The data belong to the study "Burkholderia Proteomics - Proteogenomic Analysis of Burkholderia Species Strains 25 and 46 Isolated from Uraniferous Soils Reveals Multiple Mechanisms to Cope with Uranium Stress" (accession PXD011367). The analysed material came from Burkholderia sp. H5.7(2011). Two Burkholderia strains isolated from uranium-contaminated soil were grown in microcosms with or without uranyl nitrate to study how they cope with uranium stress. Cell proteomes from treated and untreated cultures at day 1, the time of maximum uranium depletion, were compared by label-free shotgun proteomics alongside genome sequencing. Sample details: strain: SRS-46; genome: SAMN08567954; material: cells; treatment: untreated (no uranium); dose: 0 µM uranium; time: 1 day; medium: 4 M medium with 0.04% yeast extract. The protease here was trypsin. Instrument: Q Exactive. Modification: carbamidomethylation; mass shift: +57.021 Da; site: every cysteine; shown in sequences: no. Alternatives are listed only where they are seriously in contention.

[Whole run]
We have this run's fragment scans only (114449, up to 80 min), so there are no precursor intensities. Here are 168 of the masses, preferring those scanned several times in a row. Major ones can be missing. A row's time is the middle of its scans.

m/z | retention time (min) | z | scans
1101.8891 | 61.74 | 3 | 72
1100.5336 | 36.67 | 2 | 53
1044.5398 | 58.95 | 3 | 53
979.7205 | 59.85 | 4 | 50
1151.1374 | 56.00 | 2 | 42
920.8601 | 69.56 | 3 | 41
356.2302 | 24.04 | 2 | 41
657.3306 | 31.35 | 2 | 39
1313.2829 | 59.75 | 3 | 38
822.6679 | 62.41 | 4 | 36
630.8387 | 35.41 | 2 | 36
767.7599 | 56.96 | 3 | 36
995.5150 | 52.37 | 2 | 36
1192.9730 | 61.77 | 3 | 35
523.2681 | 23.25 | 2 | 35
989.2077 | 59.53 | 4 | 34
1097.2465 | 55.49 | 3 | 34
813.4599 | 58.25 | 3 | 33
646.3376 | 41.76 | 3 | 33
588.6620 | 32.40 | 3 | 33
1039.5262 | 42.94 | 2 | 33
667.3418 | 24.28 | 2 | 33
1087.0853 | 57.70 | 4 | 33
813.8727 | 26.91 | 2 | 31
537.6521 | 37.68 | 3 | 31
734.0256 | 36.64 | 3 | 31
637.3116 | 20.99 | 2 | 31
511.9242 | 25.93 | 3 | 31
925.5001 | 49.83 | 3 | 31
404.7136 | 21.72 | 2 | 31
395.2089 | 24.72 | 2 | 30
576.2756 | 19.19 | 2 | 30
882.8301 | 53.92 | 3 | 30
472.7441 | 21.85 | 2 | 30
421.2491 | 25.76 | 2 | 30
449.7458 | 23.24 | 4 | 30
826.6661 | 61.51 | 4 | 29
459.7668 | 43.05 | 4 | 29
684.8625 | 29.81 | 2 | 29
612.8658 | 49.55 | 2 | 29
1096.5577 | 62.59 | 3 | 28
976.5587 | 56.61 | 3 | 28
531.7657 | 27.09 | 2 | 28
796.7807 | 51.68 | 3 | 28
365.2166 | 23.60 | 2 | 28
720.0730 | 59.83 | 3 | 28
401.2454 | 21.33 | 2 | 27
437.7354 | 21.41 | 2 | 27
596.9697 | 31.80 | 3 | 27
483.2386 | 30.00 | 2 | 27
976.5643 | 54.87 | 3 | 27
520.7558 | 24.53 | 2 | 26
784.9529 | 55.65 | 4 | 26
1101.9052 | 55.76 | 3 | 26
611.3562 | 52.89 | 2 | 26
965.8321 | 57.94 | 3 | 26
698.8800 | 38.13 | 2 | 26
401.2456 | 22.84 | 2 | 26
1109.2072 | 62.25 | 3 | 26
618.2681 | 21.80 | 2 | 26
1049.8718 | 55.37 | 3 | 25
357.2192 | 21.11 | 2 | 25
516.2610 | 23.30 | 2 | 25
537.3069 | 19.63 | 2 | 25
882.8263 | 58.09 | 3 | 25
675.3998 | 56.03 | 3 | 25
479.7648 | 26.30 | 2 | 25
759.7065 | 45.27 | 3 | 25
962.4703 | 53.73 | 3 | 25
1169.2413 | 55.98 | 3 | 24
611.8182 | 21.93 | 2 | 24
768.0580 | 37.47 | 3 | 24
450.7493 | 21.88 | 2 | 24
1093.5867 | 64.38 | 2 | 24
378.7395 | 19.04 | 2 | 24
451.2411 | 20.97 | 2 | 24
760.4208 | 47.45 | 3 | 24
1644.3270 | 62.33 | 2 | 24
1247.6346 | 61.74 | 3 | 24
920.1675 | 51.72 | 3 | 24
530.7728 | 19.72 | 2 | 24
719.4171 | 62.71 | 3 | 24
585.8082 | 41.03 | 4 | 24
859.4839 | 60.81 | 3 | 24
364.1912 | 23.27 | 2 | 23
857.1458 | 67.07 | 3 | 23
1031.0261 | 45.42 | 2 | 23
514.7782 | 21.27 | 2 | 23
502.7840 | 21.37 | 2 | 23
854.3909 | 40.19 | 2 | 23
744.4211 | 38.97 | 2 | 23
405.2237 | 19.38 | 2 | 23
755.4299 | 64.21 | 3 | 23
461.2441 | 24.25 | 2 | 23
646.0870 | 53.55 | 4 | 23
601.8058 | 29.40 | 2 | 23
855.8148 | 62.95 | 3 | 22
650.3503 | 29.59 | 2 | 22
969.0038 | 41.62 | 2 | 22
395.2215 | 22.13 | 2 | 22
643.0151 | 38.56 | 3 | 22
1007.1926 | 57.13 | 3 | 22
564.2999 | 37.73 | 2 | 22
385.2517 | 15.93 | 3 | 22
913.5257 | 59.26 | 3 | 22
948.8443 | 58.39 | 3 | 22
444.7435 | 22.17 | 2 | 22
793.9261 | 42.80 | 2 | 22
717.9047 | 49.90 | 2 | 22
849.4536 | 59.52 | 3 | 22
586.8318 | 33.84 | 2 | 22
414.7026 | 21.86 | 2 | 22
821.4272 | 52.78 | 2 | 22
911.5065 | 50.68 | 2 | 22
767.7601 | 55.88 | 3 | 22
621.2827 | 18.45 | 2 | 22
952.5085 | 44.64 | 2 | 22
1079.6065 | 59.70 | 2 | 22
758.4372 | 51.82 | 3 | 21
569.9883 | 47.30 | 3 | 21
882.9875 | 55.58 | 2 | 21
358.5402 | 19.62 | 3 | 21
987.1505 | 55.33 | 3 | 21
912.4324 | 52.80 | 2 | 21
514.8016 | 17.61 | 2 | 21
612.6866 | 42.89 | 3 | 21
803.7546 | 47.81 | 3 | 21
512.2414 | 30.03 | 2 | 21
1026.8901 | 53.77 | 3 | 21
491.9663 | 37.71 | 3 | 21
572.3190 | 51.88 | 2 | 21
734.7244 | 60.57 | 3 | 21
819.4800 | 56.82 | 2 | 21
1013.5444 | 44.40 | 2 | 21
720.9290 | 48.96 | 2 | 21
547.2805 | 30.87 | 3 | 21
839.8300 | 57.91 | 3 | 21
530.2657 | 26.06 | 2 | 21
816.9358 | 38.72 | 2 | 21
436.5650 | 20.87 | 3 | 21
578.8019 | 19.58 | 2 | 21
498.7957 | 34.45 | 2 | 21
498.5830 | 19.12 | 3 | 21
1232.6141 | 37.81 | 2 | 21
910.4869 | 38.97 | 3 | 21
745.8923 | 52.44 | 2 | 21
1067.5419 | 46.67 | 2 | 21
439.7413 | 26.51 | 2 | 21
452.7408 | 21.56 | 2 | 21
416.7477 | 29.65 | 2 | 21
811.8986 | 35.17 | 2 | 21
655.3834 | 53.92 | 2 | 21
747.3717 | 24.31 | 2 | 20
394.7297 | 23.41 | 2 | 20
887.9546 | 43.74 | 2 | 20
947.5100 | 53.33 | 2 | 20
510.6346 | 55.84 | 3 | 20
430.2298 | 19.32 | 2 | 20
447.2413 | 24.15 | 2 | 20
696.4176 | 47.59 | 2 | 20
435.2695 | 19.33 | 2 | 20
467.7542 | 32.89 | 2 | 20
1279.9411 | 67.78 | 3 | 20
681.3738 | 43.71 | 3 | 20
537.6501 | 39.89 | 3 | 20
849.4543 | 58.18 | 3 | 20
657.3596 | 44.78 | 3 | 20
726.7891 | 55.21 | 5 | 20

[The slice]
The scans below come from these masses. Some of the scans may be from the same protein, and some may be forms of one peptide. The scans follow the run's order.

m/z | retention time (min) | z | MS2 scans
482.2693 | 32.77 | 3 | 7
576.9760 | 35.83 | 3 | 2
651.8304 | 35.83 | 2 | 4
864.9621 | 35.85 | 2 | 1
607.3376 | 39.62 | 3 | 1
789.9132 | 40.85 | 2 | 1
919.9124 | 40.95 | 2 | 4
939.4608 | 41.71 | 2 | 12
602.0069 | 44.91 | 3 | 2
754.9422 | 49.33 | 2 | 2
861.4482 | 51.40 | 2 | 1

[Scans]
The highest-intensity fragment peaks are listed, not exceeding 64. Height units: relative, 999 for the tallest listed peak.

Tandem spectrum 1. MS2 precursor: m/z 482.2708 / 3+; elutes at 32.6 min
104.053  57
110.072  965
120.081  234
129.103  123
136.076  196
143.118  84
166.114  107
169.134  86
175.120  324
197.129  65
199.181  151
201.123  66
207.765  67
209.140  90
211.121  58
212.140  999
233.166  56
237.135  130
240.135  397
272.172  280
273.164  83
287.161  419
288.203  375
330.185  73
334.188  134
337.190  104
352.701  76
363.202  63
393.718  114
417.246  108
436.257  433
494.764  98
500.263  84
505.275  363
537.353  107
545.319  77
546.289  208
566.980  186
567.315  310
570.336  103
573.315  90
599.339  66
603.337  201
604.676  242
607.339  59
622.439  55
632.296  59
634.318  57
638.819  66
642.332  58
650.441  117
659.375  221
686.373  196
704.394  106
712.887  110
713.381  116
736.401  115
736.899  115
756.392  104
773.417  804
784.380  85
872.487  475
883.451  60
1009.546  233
Fragment assignments: none
Match: none found

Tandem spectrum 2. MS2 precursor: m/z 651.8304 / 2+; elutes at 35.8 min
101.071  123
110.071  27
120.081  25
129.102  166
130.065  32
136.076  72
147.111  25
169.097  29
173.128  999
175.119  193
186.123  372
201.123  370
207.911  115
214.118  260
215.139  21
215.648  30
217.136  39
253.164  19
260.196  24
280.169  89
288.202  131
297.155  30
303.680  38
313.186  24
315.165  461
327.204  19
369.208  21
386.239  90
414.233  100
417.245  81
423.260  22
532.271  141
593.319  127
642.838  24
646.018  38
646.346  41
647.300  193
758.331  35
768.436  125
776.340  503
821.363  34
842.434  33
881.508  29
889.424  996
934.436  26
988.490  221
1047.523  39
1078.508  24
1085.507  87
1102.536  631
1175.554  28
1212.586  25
Fragment assignments: 175.119 is y1; 288.202 is y2; 417.245 is y3; 532.271 is y4; 647.300 is y5; 776.340 is y6; 889.424 is y7; 988.490 is y8; 1102.536 is y9; 201.123 is b2; 315.165 is b3; 414.233 is b4; 758.331 is y6-H2O; 1085.507 is y9-NH3; 297.155 is b3-H2O; 173.128 is a2; 386.239 is a4; 186.123 is int(VN-CO); 214.118 is int(VN); 313.186 is int(VNV); 327.204 is int(NVL)
Match: TVNVLEDDEIR (confidence 0.99)
Source protein: Glutaredoxin (grxD, A0A118SQR5, Burkholderia ubonensis)

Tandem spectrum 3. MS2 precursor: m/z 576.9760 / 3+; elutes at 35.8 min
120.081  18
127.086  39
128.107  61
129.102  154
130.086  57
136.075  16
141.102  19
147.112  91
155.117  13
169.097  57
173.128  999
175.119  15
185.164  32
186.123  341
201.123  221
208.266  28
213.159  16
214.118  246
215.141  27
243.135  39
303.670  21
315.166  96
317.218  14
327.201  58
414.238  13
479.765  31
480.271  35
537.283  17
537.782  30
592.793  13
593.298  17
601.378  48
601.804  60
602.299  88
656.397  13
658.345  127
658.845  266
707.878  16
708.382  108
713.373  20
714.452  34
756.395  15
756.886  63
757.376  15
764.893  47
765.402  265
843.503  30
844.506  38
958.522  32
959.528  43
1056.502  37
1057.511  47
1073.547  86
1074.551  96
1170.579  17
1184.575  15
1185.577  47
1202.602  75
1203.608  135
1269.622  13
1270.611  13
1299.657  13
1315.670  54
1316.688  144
Against scan 2, this peptide measures about 426.26 Da heavier. Recurring here: scan 2's b2, b3 and b4. Shifted by that mass: that scan's y1 to 601.378 (y5 here), y2 to 714.452 (y6 here), y3 to 843.503 (y7 here), y4 to 958.522 (y8 here), y5 to 1073.547 (y9 here).
Fragment assignments: 147.112 is y1; 317.218 is y3; 601.378 is y5; 714.452 is y6; 843.503 is y7; 958.522 is y8; 479.765 is y8++; 1073.547 is y9; 537.283 is y9++; 1202.602 is y10; 601.804 is y10++; 1315.670 is y11; 658.345 is y11++; 707.878 is y12++; 764.893 is y13++; 201.123 is b2; 315.166 is b3; 414.238 is b4; 129.102 is y1-H2O; 130.086 is y1-NH3; 1184.575 is y10-H2O; 1185.577 is y10-NH3; 592.793 is y10-H2O++; 593.298 is y10-NH3++; 756.395 is y13-NH3++; 173.128 is a2; 185.164 is int(VL-CO); 186.123 is int(VN-CO); 213.159 is int(VL); 214.118 is int(VN); 215.141 is int(LE-CO); 243.135 is int(LE); 327.201 is int(NVL); 480.271 is y8++ isotope; 1074.551 is y9 isotope
Match: TVNVLEDDEIRQGIK (confidence 0.99)
Source protein: Glutaredoxin (grxD, A0A118SQR5, Burkholderia ubonensis)

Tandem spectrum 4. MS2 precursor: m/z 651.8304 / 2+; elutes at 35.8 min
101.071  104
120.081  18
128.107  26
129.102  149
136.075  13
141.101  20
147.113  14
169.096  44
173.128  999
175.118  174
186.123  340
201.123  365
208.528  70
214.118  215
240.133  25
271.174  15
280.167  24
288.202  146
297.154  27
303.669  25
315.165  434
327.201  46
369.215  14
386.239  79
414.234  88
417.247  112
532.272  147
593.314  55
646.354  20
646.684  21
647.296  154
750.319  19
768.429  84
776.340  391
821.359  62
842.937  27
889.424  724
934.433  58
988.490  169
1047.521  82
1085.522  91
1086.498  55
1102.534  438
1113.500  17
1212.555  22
The same precursor as scan 2 and at about the same time. Shared peaks include that scan's y2, y3, y4, y5, y6, y7, y8 and y9.
Fragment assignments: 175.118 is y1; 288.202 is y2; 417.247 is y3; 532.272 is y4; 647.296 is y5; 776.340 is y6; 889.424 is y7; 988.490 is y8; 1102.534 is y9; 201.123 is b2; 315.165 is b3; 414.234 is b4; 271.174 is y2-NH3; 297.154 is b3-H2O; 173.128 is a2; 386.239 is a4; 186.123 is int(VN-CO); 214.118 is int(VN); 327.201 is int(NVL)
Match: TVNVLEDDEIR (confidence 0.99)
Source protein: Glutaredoxin (grxD, A0A118SQR5, Burkholderia ubonensis)

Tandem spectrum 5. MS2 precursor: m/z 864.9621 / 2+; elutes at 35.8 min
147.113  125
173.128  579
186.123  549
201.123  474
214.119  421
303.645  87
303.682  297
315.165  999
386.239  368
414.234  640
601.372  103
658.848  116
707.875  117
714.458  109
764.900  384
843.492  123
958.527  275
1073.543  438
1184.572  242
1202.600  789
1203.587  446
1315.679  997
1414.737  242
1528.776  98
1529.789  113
The same neutral mass as scan 3, in a different charge state and at about the same time. Shared peaks include scan 3's y6, y7, y8, y9, y10, y11, y12++ and y13++.
Fragment assignments: 147.113 is y1; 601.372 is y5; 714.458 is y6; 843.492 is y7; 958.527 is y8; 1073.543 is y9; 1202.600 is y10; 1315.679 is y11; 1414.737 is y12; 707.875 is y12++; 1528.776 is y13; 764.900 is y13++; 201.123 is b2; 315.165 is b3; 414.234 is b4; 1184.572 is y10-H2O; 173.128 is a2; 386.239 is a4; 186.123 is int(VN-CO); 214.119 is int(VN); 1529.789 is y13 isotope
Match: TVNVLEDDEIRQGIK (confidence 0.99)
Source protein: Glutaredoxin (grxD, A0A118SQR5, Burkholderia ubonensis)

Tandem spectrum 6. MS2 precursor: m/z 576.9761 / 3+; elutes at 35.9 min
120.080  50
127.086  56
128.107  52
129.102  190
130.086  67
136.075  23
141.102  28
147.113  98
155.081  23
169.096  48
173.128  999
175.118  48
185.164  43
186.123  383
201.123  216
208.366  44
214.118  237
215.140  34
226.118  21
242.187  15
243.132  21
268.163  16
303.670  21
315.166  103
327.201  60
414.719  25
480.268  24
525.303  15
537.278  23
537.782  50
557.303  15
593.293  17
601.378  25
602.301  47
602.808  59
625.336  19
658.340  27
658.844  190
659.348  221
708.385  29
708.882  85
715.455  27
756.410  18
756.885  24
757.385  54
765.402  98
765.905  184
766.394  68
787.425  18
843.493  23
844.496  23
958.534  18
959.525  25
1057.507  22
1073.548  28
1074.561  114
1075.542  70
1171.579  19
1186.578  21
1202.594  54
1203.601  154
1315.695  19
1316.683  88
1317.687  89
The same precursor as scan 3 and at about the same time. Shared peaks include scan 3's y5, y7, y8, y9, y9++, y10, y11 and y11++.
Fragment assignments: 147.113 is y1; 601.378 is y5; 843.493 is y7; 958.534 is y8; 1073.548 is y9; 537.278 is y9++; 1202.594 is y10; 1315.695 is y11; 658.340 is y11++; 201.123 is b2; 315.166 is b3; 129.102 is y1-H2O; 130.086 is y1-NH3; 242.187 is y2-H2O; 593.293 is y10-NH3++; 173.128 is a2; 327.201 is int(NVL); 844.496 is y7 isotope
Match: TVNVLEDDEIRQGIK (confidence 0.99)
Source protein: Glutaredoxin (grxD, A0A118SQR5, Burkholderia ubonensis)

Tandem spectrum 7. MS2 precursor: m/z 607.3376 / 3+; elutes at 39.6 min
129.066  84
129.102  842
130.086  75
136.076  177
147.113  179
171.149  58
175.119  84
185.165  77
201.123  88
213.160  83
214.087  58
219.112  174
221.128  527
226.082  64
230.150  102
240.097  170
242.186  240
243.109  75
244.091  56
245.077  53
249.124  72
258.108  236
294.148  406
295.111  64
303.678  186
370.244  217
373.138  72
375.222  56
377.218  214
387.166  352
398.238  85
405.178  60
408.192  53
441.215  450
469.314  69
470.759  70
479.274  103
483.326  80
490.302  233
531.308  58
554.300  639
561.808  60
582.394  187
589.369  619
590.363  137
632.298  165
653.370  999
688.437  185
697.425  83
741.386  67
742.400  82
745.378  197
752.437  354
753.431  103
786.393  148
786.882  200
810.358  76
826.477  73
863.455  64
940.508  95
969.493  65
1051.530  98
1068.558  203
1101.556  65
Fragment assignments: 147.113 is y1; 294.148 is y2; 441.215 is y3; 554.300 is y4; 653.370 is y5; 752.437 is y6; 242.186 is b2; 370.244 is b3; 483.326 is b4; 582.394 is b5; 697.425 is b6; 940.508 is b8; 470.759 is b8++; 1068.558 is b9; 129.102 is y1-H2O; 130.086 is y1-NH3; 230.150 is y2-CH4SO; 377.218 is y3-CH4SO; 490.302 is y4-CH4SO; 589.369 is y5-CH4SO; 688.437 is y6-CH4SO; 1051.530 is b9-NH3; 408.192 is int(LFM[+15.9949]); 469.314 is int(KQIV)
Match: IKQIVDENQVVLFM[+15.9949]K (confidence 0.99)
Source protein: Glutaredoxin (grxD, A0A118SQR5, Burkholderia ubonensis)

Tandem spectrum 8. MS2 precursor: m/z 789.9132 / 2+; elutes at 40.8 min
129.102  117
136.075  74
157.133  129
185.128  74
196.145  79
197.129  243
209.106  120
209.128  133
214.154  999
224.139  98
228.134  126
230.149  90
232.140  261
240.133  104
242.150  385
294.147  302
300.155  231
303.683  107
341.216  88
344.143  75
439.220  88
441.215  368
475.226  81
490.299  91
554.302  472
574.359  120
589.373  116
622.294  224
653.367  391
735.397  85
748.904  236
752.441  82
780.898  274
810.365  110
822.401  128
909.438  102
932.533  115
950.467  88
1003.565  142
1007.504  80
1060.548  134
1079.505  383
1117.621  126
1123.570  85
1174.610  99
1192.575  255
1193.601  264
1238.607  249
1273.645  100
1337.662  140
Relative to scan 7, the neutral mass is about 241.18 Da lighter. Shared peaks include that scan's y2, y3, y4, y5 and y6. Moved by the same mass: that scan's b4 to 242.150 (b2 here), b5 to 341.216 (b3 here).
Fragment assignments: 294.147 is y2; 441.215 is y3; 554.302 is y4; 653.367 is y5; 752.441 is y6; 1123.570 is y9; 1238.607 is y10; 1337.662 is y11; 242.150 is b2; 341.216 is b3; 129.102 is y1-H2O; 230.149 is y2-CH4SO; 490.299 is y4-CH4SO; 589.373 is y5-CH4SO; 735.397 is y6-NH3; 1174.610 is y10-CH4SO; 224.139 is b2-H2O; 439.220 is b4-NH3; 810.365 is b7-NH3; 909.438 is b8-NH3; 1007.504 is b9-H2O; 214.154 is a2; 780.898 is parent-H2O++; 228.134 is int(QV); 344.143 is int(VDE)
Match: QIVDENQVVLFM[+15.9949]K (confidence 0.99)
Source protein: Glutaredoxin (grxD, A0A118SQR5, Burkholderia ubonensis)

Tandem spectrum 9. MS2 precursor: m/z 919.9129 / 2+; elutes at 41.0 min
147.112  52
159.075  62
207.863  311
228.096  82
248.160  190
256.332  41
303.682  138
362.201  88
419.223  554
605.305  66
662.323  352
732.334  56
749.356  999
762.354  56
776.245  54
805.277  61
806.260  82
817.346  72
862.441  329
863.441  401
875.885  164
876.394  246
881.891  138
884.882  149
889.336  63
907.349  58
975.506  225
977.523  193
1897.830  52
Fragment assignments: none
Match: unknown

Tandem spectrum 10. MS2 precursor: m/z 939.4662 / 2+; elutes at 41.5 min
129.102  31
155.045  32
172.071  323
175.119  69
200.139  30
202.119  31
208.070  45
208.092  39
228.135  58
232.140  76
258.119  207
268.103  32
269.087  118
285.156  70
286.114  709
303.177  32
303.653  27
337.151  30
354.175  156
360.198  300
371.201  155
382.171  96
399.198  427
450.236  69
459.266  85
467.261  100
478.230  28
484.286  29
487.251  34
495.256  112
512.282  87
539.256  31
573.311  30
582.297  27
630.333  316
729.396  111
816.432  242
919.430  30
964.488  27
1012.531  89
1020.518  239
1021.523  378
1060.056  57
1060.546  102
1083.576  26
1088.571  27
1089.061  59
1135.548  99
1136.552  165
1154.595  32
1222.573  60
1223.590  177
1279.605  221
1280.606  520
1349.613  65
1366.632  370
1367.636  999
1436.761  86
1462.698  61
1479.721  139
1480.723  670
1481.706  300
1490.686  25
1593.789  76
Fragment assignments: none
Match: unknown

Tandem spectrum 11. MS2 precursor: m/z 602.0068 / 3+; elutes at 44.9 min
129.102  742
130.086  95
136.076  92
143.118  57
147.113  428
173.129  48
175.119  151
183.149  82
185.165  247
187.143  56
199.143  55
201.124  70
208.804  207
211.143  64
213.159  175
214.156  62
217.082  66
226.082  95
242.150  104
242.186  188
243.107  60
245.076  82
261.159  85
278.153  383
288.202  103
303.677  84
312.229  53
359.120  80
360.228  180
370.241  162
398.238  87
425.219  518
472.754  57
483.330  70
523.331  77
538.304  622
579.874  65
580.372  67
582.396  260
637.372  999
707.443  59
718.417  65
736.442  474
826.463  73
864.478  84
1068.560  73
Relative to scan 7, the neutral mass is about 15.99 Da lighter. The peaks in common include scan 7's b2, b3, b4, b5, b9 and y1. Moved by the same mass: that scan's y2 to 278.153, y3 to 425.219, y4 to 538.304, y5 to 637.372, y6 to 736.442.
Fragment assignments: 147.113 is y1; 278.153 is y2; 425.219 is y3; 538.304 is y4; 637.372 is y5; 736.442 is y6; 242.186 is b2; 370.241 is b3; 483.330 is b4; 582.396 is b5; 826.463 is b7; 1068.560 is b9; 129.102 is y1-H2O; 130.086 is y1-NH3; 185.165 is int(IV-CO); 199.143 is int(VV); 213.159 is int(IV); 214.156 is int(QI-CO); 217.082 is int(DE-CO); 242.150 is int(QI); 243.107 is int(NQ); 245.076 is int(DE); 261.159 is int(LF); 312.229 is int(VVL); 359.120 is int(DEN); 360.228 is int(VLF)
Match: IKQIVDENQVVLFMK (confidence 0.99)
Source protein: Glutaredoxin (grxD, A0A118SQR5, Burkholderia ubonensis)

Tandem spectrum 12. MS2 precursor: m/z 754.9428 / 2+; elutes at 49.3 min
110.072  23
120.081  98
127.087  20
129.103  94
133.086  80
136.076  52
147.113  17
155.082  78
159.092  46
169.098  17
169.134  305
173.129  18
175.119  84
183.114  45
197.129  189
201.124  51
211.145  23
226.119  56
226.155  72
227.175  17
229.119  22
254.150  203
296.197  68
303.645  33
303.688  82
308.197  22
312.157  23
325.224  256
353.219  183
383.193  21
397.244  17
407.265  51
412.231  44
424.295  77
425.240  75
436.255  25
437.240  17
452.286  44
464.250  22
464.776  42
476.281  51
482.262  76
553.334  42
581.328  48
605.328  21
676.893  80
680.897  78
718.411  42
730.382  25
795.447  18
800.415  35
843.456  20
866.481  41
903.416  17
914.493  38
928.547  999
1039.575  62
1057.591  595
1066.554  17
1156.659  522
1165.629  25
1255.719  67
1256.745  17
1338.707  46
Fragment assignments: 175.119 is y1; 476.281 is y4; 605.328 is y5; 718.411 is y6; 928.547 is y8; 464.776 is y8++; 1057.591 is y9; 1156.659 is y10; 1255.719 is y11; 676.893 is y12++; 254.150 is b3; 353.219 is b4; 452.286 is b5; 581.328 is b6; 1039.575 is y9-H2O; 129.103 is a2; 226.155 is a3; 325.224 is a4; 424.295 is a5; 553.334 is a6; 127.087 is int(GP-CO); 155.082 is int(GP); 169.134 is int(PV-CO); 173.129 is int(LS-CO); 183.114 is int(LS-H2O); 197.129 is int(PV); 201.124 is int(LS); 211.145 is int(PL); 227.175 is int(LL); 229.119 is int(VE); 296.197 is int(PVV); 425.240 is int(PVVE)
Match: VGPVVEPLLETLSR (confidence 0.99)
Source protein: IclR family transcriptional regulator (CO711_36055, A0ABN5D575, Burkholderia cepacia)

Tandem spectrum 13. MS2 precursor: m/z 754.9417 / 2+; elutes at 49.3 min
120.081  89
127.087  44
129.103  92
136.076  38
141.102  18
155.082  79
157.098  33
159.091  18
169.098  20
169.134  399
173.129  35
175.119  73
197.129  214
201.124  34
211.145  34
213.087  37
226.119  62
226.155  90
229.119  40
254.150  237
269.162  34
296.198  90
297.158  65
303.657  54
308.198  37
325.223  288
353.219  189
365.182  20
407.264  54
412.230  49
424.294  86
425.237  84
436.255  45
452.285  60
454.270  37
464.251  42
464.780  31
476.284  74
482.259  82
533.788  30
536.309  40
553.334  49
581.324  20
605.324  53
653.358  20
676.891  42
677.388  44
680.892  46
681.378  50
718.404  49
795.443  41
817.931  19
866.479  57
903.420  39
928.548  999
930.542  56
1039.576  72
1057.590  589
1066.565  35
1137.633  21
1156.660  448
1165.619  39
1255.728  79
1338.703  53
The same precursor as scan 12 and at about the same time. Shared peaks include scan 12's y5, y6, y8, y8++, y9, y10, y11 and y12++.
Fragment assignments: 175.119 is y1; 476.284 is y4; 605.324 is y5; 718.404 is y6; 928.548 is y8; 464.780 is y8++; 1057.590 is y9; 1156.660 is y10; 1255.728 is y11; 676.891 is y12++; 157.098 is b2; 254.150 is b3; 353.219 is b4; 452.285 is b5; 581.324 is b6; 1039.576 is y9-H2O; 129.103 is a2; 226.155 is a3; 325.223 is a4; 424.294 is a5; 553.334 is a6; 127.087 is int(GP-CO); 155.082 is int(GP); 169.134 is int(PV-CO); 173.129 is int(LS-CO); 197.129 is int(PV); 201.124 is int(LS); 211.145 is int(PL); 229.119 is int(VE); 296.198 is int(PVV); 425.237 is int(PVVE); 677.388 is y12++ isotope
Match: VGPVVEPLLETLSR (confidence 0.99)
Source protein: IclR family transcriptional regulator (CO711_36055, A0ABN5D575, Burkholderia cepacia)

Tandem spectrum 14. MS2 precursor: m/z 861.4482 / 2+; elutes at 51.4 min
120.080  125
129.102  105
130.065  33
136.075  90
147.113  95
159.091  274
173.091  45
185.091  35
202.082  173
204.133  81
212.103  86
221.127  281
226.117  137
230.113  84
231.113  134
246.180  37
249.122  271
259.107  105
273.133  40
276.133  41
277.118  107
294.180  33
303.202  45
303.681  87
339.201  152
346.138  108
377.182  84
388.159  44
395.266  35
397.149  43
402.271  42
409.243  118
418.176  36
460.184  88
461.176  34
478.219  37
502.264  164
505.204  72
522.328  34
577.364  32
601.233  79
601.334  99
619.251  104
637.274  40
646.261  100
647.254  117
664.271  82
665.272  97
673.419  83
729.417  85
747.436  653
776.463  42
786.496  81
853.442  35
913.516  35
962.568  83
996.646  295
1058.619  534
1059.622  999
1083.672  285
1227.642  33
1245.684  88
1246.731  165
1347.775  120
Fragment assignments: 147.113 is y1; 246.180 is y2; 409.243 is y3; 522.328 is y4; 747.436 is y6; 1058.619 is y9; 277.118 is b2; 664.271 is b5; 129.102 is y1-H2O; 259.107 is b2-H2O; 346.138 is b3-H2O; 460.184 is b4-H2O; 646.261 is b5-H2O; 249.122 is a2; 339.201 is int(IPQ); 388.159 is int(SNW); 502.264 is int(PQLY); 601.334 is int(PQLYV); 120.080 is F immonium; 136.075 is Y immonium; 159.091 is W immonium
Match: EFSNWPTIPQLYVK (confidence 0.99)
Source protein: Glutaredoxin (grxD, A0A118SQR5, Burkholderia ubonensis)

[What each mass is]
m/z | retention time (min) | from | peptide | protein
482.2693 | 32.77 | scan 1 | unlabelled | -
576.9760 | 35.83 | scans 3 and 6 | TVNVLEDDEIRQGIK | grxD
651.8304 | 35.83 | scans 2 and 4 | TVNVLEDDEIR | grxD
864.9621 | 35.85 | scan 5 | TVNVLEDDEIRQGIK | grxD
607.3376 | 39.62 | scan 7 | IKQIVDENQVVLFM[+15.9949]K | grxD
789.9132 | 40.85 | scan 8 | QIVDENQVVLFM[+15.9949]K | grxD
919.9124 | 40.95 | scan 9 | unlabelled | -
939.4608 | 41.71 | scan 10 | unlabelled | -
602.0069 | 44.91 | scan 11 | IKQIVDENQVVLFMK | grxD
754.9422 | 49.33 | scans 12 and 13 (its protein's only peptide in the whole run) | VGPVVEPLLETLSR | IclR family transcriptional regulator (A0ABN5D575) (rests on one peptide)
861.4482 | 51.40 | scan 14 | EFSNWPTIPQLYVK | grxD

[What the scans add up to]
- Scans 2, 3, 4, 5, 6, 7, 8, 11 and 14: 5 peptides of Glutaredoxin (grxD, A0A118SQR5, Burkholderia ubonensis). These scans cover residues 7-21 and 49-77 of its 103 residues.